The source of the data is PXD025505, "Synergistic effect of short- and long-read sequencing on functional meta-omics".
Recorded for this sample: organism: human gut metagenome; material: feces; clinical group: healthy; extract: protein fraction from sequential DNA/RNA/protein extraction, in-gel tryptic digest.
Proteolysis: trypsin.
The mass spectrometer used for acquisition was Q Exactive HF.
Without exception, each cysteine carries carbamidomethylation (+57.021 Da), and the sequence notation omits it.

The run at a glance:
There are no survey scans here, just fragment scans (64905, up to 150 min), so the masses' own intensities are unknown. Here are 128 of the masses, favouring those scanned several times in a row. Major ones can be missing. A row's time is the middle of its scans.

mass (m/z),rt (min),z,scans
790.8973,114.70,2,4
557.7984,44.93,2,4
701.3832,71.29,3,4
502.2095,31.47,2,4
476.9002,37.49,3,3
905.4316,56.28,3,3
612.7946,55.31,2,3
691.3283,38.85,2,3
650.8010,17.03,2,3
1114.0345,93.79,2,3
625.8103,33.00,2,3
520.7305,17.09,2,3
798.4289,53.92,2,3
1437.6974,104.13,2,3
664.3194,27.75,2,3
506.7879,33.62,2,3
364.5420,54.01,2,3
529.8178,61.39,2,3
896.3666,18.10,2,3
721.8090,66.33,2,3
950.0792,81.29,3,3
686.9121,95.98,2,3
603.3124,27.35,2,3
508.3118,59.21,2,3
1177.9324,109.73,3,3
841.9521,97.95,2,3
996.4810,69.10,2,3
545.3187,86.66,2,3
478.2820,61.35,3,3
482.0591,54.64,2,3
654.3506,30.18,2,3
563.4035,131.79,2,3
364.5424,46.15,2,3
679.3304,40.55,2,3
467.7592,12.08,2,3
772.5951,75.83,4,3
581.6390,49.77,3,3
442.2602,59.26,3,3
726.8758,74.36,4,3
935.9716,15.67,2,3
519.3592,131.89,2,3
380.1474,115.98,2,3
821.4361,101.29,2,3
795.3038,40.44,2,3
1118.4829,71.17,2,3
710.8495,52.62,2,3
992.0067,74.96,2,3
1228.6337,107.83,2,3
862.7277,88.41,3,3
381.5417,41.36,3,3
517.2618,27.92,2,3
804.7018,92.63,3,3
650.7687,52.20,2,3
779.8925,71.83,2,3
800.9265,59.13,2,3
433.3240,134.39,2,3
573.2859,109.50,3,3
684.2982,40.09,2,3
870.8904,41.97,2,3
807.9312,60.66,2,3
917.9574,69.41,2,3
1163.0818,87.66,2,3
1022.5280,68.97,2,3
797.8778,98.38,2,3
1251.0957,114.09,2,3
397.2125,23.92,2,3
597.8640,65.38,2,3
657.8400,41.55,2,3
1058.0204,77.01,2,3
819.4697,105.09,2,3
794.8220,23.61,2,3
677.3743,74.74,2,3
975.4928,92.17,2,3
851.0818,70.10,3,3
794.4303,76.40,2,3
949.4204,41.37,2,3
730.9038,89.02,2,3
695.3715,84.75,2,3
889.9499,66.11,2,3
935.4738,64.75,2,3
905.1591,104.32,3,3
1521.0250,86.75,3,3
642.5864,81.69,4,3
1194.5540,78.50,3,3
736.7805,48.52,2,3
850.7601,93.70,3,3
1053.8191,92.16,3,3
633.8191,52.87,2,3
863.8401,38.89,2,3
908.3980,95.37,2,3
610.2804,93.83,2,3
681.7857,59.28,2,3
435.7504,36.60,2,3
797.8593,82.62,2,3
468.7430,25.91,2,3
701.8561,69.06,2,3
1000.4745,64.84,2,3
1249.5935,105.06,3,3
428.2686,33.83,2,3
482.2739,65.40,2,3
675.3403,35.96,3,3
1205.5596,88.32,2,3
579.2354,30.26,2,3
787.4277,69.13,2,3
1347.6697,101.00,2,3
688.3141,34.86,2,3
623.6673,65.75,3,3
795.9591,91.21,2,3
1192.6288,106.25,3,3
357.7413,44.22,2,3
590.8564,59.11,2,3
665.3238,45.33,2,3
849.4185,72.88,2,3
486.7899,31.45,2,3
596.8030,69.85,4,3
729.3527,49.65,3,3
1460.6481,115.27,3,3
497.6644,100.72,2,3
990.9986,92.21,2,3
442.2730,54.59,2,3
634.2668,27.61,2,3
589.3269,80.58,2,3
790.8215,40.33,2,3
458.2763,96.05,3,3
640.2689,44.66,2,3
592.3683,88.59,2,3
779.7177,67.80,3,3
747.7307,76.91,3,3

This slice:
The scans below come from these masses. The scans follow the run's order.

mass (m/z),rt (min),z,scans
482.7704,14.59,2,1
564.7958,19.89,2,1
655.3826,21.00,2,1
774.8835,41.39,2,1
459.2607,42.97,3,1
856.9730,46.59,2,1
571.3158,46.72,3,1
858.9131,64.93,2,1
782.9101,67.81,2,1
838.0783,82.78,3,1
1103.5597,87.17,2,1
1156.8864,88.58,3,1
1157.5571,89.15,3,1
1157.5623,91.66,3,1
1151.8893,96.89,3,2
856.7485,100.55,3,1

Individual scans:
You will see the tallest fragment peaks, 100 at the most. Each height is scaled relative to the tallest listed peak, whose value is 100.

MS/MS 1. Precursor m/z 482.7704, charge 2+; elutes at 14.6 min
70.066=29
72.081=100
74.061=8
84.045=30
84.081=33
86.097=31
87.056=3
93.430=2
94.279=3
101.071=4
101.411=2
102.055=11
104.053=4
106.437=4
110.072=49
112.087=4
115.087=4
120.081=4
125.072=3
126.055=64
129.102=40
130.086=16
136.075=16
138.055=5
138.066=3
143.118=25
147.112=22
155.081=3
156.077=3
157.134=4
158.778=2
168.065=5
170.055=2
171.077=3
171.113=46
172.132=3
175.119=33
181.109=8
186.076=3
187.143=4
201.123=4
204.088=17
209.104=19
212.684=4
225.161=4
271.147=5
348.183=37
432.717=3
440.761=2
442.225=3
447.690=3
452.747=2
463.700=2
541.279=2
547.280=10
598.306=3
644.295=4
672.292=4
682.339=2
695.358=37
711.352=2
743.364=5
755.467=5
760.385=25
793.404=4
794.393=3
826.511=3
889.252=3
Interpretation: VAVPGHTQR (95%)
What each peak is: imm P = 70.066; imm V = 72.081; imm T = 74.061; imm Q-NH3 = 84.045; imm Q = 101.071; imm H = 110.072; imm R-NH3 = 112.087; a2 = 143.118; PG internal = 155.081; b2 = 171.113; y1 = 175.119; y4 2+ = 271.147; y6 2+ = 348.183; y4 = 541.279; y5 = 598.306; y6 = 695.358

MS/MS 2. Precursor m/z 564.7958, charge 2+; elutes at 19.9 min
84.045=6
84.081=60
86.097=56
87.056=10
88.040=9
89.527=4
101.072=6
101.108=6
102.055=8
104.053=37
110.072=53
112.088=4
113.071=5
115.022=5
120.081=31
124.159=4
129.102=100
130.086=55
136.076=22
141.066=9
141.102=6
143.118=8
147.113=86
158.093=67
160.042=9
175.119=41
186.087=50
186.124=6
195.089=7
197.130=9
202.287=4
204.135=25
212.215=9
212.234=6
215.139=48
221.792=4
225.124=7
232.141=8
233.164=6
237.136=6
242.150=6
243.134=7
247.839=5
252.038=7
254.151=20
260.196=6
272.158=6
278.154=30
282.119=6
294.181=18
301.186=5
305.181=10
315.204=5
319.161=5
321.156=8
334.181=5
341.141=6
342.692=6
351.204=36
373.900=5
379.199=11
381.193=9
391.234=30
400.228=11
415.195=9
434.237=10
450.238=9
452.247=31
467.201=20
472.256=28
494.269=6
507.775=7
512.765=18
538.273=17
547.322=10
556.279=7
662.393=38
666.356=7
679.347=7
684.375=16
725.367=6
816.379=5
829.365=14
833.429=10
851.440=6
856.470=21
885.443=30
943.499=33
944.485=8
Interpretation: NASGHVLATMK (99%)
What each peak is: imm K-NH3 = 84.081; imm L/I = 86.097; a1 = 87.056; imm K = 101.108; imm M = 104.053; imm H = 110.072; y1-H2O = 129.102; y1-NH3 = 130.086; y1 = 147.113; a2 = 158.093; b2 = 186.087; GH internal = 195.089; HV internal = 237.136; y2 = 278.154; SGH internal = 282.119; y3 = 379.199; y7 2+ = 400.228; y4 = 450.238; b5 = 467.201; y9 2+ = 472.256; y10 2+ = 507.775; prec-NH3 2+ = 556.279; y6 = 662.393; b7 = 679.347; b9-H2O = 833.429; b9 = 851.440; y8 = 856.470; y9 = 943.499

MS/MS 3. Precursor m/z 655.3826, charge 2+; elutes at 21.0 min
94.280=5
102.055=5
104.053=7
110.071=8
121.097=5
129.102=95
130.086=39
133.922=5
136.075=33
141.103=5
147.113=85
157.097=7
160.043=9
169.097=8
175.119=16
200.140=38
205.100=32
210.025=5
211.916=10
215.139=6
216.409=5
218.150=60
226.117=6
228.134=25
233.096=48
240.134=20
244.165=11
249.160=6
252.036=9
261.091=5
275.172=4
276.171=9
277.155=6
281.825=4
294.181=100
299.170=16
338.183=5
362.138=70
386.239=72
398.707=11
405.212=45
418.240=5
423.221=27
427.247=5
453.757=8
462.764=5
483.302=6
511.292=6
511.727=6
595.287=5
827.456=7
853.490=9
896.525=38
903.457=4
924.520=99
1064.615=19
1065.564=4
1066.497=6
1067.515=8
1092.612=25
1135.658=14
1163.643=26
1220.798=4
Interpretation: NIVRPVSSAPAAK (99%)
What each peak is: y1-H2O = 129.102; y1-NH3 = 130.086; AP-CO internal = 141.103; y1 = 147.113; AP internal = 169.097; a2 = 200.140; y2 = 218.150; b2 = 228.134; APA internal = 240.134; y4 = 386.239; b8-H2O 2+ = 418.240; b8 2+ = 427.247; b9-H2O 2+ = 453.757; b9 2+ = 462.764; b4 = 483.302; b10 2+ = 511.292; y9 = 827.456; b8 = 853.490; a9 = 896.525; b9 = 924.520; y11-H2O = 1064.615; b11 = 1092.612; a12 = 1135.658; b12 = 1163.643

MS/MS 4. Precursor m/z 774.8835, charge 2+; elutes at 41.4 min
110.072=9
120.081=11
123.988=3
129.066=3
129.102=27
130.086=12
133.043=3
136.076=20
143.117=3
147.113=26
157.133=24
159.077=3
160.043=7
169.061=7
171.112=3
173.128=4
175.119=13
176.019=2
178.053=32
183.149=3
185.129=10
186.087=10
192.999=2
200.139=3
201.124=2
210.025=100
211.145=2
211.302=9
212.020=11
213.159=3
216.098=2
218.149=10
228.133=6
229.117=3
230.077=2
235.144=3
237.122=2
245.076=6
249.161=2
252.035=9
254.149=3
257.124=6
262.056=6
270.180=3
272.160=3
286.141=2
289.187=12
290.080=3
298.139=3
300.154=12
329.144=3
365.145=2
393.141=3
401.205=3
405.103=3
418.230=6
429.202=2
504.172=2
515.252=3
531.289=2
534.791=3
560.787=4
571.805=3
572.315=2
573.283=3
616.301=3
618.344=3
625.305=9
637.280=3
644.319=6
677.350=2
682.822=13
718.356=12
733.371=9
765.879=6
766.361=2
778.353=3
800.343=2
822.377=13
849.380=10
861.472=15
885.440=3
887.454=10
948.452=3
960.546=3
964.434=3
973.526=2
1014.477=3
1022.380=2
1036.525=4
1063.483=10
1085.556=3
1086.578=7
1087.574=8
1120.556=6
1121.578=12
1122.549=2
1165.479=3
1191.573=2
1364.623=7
Interpretation: AIDECVKDTVEAAK (99%)
What each peak is: y1-H2O = 129.102; y1-NH3 = 130.086; imm C(cam) = 133.043; y1 = 147.113; a2 = 157.133; b2 = 185.129; y2-H2O = 200.139; y2-NH3 = 201.124; y2 = 218.149; a3 = 272.160; y3 = 289.187; b3 = 300.154; y4-NH3 = 401.205; y4 = 418.230; b4 = 429.202; DECV internal = 504.172; y10 2+ = 560.787; y11-H2O 2+ = 616.301; y6 = 618.344; y11 2+ = 625.305; y12 2+ = 682.822; y7 = 733.371; prec-H2O 2+ = 765.879; prec-NH3 2+ = 766.361; y8 = 861.472; y9 = 960.546; y10 = 1120.556; y12 = 1364.623

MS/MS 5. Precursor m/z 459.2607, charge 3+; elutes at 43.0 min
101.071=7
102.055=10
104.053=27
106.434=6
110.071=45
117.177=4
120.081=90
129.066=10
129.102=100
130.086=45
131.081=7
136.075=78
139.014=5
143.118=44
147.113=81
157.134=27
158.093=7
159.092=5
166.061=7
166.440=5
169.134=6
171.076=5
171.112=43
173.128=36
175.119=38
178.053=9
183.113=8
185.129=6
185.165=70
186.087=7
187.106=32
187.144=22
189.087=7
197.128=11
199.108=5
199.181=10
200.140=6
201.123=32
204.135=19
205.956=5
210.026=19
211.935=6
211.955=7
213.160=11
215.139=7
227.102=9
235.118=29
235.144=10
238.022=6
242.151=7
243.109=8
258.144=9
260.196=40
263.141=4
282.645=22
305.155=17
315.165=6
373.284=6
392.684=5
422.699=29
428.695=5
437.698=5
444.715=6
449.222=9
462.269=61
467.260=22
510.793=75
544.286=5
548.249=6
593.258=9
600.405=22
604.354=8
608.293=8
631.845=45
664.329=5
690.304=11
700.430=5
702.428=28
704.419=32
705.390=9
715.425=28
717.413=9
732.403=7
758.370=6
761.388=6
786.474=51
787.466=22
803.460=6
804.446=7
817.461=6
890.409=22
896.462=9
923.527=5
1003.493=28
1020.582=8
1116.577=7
Interpretation: LGANPHAN[+0.9840]GGLLLK (99%)
What each peak is: imm H = 110.071; y1-H2O = 129.102; y1-NH3 = 130.086; a2 = 143.118; y1 = 147.113; b2 = 171.112; y3 2+ = 187.144; b3 = 242.151; GAN internal = 243.109; y2 = 260.196; y3 = 373.284; y9 2+ = 462.269; y10 2+ = 510.793; y6 = 600.405; y13 2+ = 631.845; y7 = 715.425; y8 = 786.474; b10 = 890.409; y9 = 923.527; b11 = 1003.493; y10 = 1020.582; b12 = 1116.577

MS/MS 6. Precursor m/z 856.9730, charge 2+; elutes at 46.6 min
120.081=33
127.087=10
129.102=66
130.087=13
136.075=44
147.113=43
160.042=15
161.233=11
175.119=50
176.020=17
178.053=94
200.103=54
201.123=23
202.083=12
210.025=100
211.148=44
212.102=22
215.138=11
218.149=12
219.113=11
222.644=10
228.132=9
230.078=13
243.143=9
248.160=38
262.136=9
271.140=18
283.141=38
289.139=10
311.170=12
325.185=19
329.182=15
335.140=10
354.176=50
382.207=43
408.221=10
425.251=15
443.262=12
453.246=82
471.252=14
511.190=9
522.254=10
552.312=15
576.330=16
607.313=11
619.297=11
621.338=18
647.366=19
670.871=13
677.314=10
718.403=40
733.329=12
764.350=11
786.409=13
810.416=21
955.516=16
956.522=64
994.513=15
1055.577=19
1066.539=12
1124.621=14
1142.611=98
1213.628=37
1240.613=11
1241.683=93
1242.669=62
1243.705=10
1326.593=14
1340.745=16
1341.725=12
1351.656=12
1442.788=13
Interpretation: AAGATVVSVTHAAGSALTK via the M+1 peak (99%)
What each peak is: y1-H2O = 129.102; y1-NH3 = 130.087; y1 = 147.113; b3 = 200.103; TV internal = 201.123; LT internal = 215.138; a4 = 243.143; y2 = 248.160; b4 = 271.140; GATV internal = 329.182; b5-H2O = 354.176; a6 = 443.262; b6-H2O = 453.246; b6 = 471.252; b7-H2O = 552.312; y6 = 576.330; y13 2+ = 621.338; y7 = 647.366; y14 2+ = 670.871; y8 = 718.403; y10 = 956.522; b11 = 994.513; y11 = 1055.577; y12-H2O = 1124.621; y12 = 1142.611; y13 = 1241.683; y14 = 1340.745

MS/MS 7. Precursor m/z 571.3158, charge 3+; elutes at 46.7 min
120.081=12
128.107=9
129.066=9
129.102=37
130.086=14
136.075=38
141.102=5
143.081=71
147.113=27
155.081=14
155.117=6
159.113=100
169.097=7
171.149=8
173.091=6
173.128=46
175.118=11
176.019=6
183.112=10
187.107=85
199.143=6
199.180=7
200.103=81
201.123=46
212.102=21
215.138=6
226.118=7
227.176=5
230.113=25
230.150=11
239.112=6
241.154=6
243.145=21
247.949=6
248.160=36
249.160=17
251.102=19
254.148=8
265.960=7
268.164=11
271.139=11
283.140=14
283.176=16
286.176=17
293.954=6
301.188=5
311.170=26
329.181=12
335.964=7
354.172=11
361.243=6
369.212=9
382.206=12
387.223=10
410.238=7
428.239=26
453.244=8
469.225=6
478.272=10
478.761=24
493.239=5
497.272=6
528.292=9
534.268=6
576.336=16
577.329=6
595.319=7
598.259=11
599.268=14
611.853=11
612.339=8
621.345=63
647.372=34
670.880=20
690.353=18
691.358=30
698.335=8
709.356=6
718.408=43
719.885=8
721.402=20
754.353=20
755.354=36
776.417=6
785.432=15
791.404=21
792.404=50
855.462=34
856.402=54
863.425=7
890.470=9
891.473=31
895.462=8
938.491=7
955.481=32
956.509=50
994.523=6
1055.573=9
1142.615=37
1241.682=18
Interpretation: AAGATVVSVTHAAGSALTK (99%)
What each peak is: y1-H2O = 129.102; y1-NH3 = 130.086; b2 = 143.081; y1 = 147.113; b3 = 200.103; GAT-H2O internal = 212.102; GAT internal = 230.113; y2-H2O = 230.150; a4 = 243.145; y2 = 248.160; b4 = 271.139; GATV internal = 329.181; y3 = 361.243; y9 2+ = 428.239; b6-H2O = 453.244; y10 2+ = 478.761; y11 2+ = 528.292; y6 = 576.336; y13-H2O 2+ = 612.339; y13 2+ = 621.345; y7 = 647.372; y14 2+ = 670.880; y8 = 718.408; y15 2+ = 721.402; y17 2+ = 785.432; y9 = 855.462; y10 = 956.509; b11 = 994.523; y11 = 1055.573; y12 = 1142.615; y13 = 1241.682
Likely interfering peptide: SVVTGVEM[+15.9949]FR, 2+, precursor 570.79. Ions: y1 = 175.118; b2 = 187.107; b3 = 286.176; b4 = 387.223; y3 = 469.225; y6 = 754.353

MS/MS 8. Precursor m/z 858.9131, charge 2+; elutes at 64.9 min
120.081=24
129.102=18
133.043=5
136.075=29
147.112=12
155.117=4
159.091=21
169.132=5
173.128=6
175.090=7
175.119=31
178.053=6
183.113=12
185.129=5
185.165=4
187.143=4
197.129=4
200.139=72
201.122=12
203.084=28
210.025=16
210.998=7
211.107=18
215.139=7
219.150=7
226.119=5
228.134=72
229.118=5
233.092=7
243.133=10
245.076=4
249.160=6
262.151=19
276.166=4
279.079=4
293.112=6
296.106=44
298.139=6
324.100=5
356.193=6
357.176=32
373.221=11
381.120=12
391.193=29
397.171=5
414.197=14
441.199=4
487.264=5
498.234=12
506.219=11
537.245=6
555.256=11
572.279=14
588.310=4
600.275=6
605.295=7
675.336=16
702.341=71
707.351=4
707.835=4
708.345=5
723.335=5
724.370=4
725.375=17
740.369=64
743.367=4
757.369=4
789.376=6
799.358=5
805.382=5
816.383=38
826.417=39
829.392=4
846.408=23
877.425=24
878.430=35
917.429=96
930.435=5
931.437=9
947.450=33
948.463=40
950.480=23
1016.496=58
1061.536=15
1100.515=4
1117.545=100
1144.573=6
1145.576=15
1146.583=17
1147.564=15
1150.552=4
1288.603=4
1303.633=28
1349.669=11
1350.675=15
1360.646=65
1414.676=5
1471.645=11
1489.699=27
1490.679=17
Interpretation: NLEGWTVTNPVDESR (99%)
What each peak is: imm W = 159.091; PV-CO internal = 169.132; TV-CO internal = 173.128; y1 = 175.119; TV-H2O internal = 183.113; PV internal = 197.129; a2 = 200.139; TV internal = 201.122; b2-NH3 = 211.107; LE-CO internal = 215.139; b2 = 228.134; LE internal = 243.133; DE internal = 245.076; y2 = 262.151; b3 = 357.176; y3 = 391.193; b4-NH3 = 397.171; b4 = 414.197; PVDE internal = 441.199; y4 = 506.219; a5 = 572.279; b5 = 600.275; y6 = 702.341; y7-NH3 = 799.358; y7 = 816.383; y8 = 917.429; y9 = 1016.496; y10-NH3 = 1100.515; y10 = 1117.545; y11 = 1303.633; y12 = 1360.646; y13 = 1489.699

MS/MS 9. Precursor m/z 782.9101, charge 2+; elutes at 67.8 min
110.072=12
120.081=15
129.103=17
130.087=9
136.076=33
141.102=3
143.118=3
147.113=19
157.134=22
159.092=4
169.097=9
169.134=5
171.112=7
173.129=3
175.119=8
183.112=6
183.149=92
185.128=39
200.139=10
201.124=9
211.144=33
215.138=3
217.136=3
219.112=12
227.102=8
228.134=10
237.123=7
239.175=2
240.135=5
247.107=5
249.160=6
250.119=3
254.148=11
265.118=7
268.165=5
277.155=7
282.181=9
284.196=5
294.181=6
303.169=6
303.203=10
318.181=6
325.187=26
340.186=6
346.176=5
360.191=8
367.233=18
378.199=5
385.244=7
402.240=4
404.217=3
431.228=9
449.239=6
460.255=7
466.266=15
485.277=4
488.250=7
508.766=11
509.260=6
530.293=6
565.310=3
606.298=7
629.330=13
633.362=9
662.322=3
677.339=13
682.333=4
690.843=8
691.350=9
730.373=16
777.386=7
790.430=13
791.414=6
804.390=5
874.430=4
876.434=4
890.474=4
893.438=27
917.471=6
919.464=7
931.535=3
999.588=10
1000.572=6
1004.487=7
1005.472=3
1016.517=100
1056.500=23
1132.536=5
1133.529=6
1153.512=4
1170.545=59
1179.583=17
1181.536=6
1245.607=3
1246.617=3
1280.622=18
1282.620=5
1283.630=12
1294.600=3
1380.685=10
Interpretation: IAPINYYTYYGVK (99%)
What each peak is: y1-H2O = 129.103; y1-NH3 = 130.087; imm Y = 136.076; y1 = 147.113; a2 = 157.134; b2 = 185.128; b3 = 282.181; y3 = 303.203; PIN internal = 325.187; y4-NH3 = 449.239; y4 = 466.266; PINY internal = 488.250; y5 = 629.330; y11-NH3 2+ = 682.333; y11 2+ = 690.843; y11 2+ isotope = 691.350; y6 = 730.373; y7 = 893.438; b8-NH3 = 919.464; y8 = 1056.500; y9-NH3 = 1153.512; y9 = 1170.545; y10 = 1283.630; y11 = 1380.685

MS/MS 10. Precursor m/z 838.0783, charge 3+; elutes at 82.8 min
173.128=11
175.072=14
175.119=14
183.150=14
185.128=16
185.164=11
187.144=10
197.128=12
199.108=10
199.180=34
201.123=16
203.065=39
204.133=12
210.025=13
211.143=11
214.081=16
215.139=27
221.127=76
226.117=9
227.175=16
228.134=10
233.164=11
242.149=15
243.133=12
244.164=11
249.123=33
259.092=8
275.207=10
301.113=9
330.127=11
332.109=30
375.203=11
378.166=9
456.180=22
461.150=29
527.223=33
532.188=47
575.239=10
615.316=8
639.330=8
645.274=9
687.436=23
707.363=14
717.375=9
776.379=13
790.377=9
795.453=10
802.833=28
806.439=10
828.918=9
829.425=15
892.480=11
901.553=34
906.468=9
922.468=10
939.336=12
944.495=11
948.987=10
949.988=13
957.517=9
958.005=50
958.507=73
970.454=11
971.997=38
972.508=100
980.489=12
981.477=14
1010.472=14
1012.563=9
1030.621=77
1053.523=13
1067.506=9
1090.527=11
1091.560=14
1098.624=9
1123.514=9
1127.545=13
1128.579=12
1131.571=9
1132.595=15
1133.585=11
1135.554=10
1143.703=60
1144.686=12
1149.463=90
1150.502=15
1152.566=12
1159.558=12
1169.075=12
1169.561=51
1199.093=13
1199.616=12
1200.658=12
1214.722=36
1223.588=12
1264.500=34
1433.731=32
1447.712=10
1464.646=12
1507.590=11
Interpretation: unassigned

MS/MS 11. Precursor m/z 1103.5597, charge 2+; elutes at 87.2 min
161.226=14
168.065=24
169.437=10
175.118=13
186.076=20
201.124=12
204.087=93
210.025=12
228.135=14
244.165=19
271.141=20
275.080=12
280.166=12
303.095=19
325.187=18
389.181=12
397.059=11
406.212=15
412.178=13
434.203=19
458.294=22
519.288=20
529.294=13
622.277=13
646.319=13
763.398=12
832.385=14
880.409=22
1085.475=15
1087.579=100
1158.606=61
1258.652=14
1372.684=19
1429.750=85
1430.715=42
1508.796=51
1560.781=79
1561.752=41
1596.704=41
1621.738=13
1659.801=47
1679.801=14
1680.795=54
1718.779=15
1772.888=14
Interpretation: GGVGYIVMGDVAPINSFSPTPK (90%)
What each peak is: y2 = 244.165; b4 = 271.141; PIN internal = 325.187; b5 = 434.203; y5 = 529.294; PINSFS internal = 646.319; y7 = 763.398; y10 = 1087.579; y11 = 1158.606; y13 = 1372.684; y14 = 1429.750; y15 = 1560.781; b17-H2O = 1659.801

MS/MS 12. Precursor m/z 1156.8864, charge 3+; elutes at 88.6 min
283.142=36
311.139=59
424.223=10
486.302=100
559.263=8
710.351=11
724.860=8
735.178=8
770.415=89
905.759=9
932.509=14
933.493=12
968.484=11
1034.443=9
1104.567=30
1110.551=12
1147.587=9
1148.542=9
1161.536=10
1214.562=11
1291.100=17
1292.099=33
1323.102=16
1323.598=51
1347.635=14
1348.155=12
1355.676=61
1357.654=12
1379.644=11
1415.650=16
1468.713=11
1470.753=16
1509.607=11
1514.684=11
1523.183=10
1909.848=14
Interpretation: YFLSQALGCNANEVEGM[+15.9949]VIGGHGDTTMIPLTR via the M+1 peak (60%); YFLSQALGCNAN[+0.9840]EVEGM[+15.9949]VIGGHGDTTMIPLTR (15%); YFLSQALGCN[+0.9840]ANEVEGM[+15.9949]VIGGHGDTTMIPLTR (10%)
A deamidated peptide is hard to tell from a heavier isotope of the unmodified one.
What each peak is (best match): a2 = 283.142; b2 = 311.139; b3 = 424.223; y4 = 486.302; b6 = 710.351; y8 = 932.509; y10 = 1104.567; y22-H2O 2+ = 1148.542; y23 2+ = 1214.562; y25-CH4SO 2+ = 1291.100; y25 2+ = 1323.102; y25 2+ isotope = 1323.598; y13 = 1355.676; y26 2+ = 1379.644

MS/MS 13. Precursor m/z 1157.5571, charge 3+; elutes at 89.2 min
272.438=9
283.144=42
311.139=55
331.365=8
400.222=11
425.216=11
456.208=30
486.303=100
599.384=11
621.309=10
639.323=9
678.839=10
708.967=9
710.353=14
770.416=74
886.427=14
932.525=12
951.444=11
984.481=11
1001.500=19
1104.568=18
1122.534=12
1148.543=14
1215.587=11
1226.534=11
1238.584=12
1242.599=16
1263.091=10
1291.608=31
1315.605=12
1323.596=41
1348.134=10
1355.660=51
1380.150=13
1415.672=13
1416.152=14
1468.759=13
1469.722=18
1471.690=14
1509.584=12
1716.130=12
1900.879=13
Interpretation: YFLSQALGCNAN[+0.9840]EVEGM[+15.9949]VIGGHGDTTMIPLTR via the M+2 peak (80%); YFLSQALGCN[+0.9840]ANEVEGM[+15.9949]VIGGHGDTTMIPLTR via the M+2 peak (10%)
What each peak is (best match): a2 = 283.144; b2 = 311.139; LSQA internal = 400.222; y4 = 486.303; y5 = 599.384; y11 2+ = 621.309; b5 = 639.323; b6 = 710.353; y8 = 932.525; y10 = 1104.568; y21 2+ = 1122.534; y25-CH4SO 2+ = 1291.608; y25 2+ = 1323.596; y13 = 1355.660; y26 2+ = 1380.150; y27 2+ = 1415.672; y14 = 1468.759

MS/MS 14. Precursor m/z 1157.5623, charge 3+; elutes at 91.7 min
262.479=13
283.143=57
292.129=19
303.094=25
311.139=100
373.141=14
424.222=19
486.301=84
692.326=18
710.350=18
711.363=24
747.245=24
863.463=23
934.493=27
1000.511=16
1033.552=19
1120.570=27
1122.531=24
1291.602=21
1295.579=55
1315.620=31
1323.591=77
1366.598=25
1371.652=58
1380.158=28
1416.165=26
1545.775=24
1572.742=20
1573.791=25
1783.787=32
Interpretation: YFLSQALGCNAN[+0.9840]EVEGMVIGGHGDTTM[+15.9949]IPLTR via the M+2 peak (70%); YFLSQALGCN[+0.9840]ANEVEGMVIGGHGDTTM[+15.9949]IPLTR via the M+2 peak (15%); YFLSQALGCNANEVEGMVIGGHGDTTM[+15.9949]IPLTR via the M+3 peak (5%)
A deamidated peptide is hard to tell from a heavier isotope of the unmodified one.
What each peak is (best match): a2 = 283.143; b2 = 311.139; b3 = 424.222; y4 = 486.301; b6 = 710.350; y19 2+ = 1000.511; y10 = 1120.570; y21 2+ = 1122.531; y25-CH4SO 2+ = 1291.602; y25 2+ = 1323.591; y13 = 1371.652; y26 2+ = 1380.158

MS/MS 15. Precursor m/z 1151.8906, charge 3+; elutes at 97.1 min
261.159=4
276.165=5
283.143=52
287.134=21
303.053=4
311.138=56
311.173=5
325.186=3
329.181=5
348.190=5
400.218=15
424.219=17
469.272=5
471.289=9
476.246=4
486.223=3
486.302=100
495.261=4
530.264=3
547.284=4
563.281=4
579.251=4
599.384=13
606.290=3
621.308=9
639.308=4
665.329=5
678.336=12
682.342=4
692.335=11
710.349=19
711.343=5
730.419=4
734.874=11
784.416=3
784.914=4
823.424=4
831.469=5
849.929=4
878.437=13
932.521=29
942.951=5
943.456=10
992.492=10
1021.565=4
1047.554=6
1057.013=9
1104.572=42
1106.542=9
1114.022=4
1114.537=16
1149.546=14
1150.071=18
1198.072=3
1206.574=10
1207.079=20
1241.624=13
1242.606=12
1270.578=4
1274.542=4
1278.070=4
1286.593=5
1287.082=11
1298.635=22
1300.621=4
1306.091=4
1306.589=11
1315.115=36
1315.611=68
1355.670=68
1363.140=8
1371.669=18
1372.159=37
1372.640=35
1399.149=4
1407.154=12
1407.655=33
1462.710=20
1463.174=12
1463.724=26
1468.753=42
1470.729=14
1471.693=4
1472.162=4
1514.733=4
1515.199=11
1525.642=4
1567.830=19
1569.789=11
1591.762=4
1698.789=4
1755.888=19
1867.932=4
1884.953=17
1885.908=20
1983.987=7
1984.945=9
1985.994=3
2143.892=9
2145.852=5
Interpretation: YFLSQALGCN[+0.9840]ANEVEGMVIGGHGDTTMIPLTR via the M+1 peak (50%); YFLSQALGCNAN[+0.9840]EVEGMVIGGHGDTTMIPLTR via the M+1 peak (35%); another sequence or form (15%)
What each peak is (best match): FL internal = 261.159; y2 = 276.165; a2 = 283.143; SQA internal = 287.134; b2 = 311.138; LSQ internal = 329.181; FLS internal = 348.190; LSQA internal = 400.218; b3 = 424.219; y4-NH3 = 469.272; FLSQ internal = 476.246; y4 = 486.302; y5 = 599.384; y11 2+ = 621.308; b5 = 639.308; y13 2+ = 678.336; b6-H2O = 692.335; b6 = 710.349; y6 = 730.419; y14 2+ = 734.874; y15 2+ = 784.416; y15 2+ isotope = 784.914; b7 = 823.424; y7 = 831.469; y16 2+ = 849.929; y17 2+ = 878.437; y8 = 932.521; y18 2+ = 942.951; y18 2+ isotope = 943.456; y19 2+ = 992.492; y9 = 1047.554; y20 2+ = 1057.013; y10 = 1104.572; y21 2+ = 1114.022; y22 2+ = 1149.546; y23-H2O 2+ = 1198.072; y23 2+ = 1207.079; y11 = 1241.624; y24-H2O 2+ = 1278.070; y24 2+ = 1287.082; y12 = 1298.635; y25-H2O 2+ = 1306.589; y25 2+ = 1315.611; y13 = 1355.670; y26-H2O 2+ = 1363.140; y26 2+ = 1372.159; y27-NH3 2+ = 1399.149; y27 2+ = 1407.655; y28-H2O 2+ = 1462.710; y28-NH3 2+ = 1463.174; y14 = 1468.753; y28 2+ = 1471.693; y29 2+ = 1515.199; y15 = 1567.830; y17 = 1755.888; y18-NH3 = 1867.932; y18 = 1884.953; y19 = 1983.987

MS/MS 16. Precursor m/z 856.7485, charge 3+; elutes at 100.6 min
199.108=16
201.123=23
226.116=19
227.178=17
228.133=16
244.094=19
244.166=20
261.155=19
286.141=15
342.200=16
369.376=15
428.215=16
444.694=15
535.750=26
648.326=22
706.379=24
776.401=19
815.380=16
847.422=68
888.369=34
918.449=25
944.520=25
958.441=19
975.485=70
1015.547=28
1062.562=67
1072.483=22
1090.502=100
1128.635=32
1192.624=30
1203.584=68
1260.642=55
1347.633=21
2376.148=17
Interpretation: MDQQATNVVTYILDGAAQTANTNK via the M+1 peak (85%); another sequence or form (15%)
What each peak is: VT internal = 201.123; y2 = 261.155; ILD internal = 342.200; y6 = 648.326; y7 = 776.401; y8 = 847.422; b8 = 888.369; y9 = 918.449; y10-NH3 = 958.441; y10 = 975.485; y11-H2O = 1072.483; y11 = 1090.502; y12 = 1203.584; b12-NH3 = 1347.633

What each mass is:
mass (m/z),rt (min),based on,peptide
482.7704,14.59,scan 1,VAVPGHTQR
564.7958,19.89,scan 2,NASGHVLATMK
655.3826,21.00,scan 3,NIVRPVSSAPAAK
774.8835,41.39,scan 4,AIDECVKDTVEAAK
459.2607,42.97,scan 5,LGANPHAN[+0.9840]GGLLLK
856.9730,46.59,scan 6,AAGATVVSVTHAAGSALTK via the M+1 peak
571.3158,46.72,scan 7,AAGATVVSVTHAAGSALTK
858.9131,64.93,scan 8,NLEGWTVTNPVDESR
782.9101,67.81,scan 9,IAPINYYTYYGVK
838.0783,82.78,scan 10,no label
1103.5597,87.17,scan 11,GGVGYIVMGDVAPINSFSPTPK
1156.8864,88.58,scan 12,YFLSQALGCNANEVEGM[+15.9949]VIGGHGDTTMIPLTR via the M+1 peak (uncertain)
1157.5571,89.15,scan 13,YFLSQALGCNAN[+0.9840]EVEGM[+15.9949]VIGGHGDTTMIPLTR via the M+2 peak (uncertain)
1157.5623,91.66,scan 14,YFLSQALGCNAN[+0.9840]EVEGMVIGGHGDTTM[+15.9949]IPLTR via the M+2 peak (uncertain)
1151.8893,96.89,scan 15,YFLSQALGCN[+0.9840]ANEVEGMVIGGHGDTTMIPLTR via the M+1 peak (uncertain)
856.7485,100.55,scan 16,MDQQATNVVTYILDGAAQTANTNK via the M+1 peak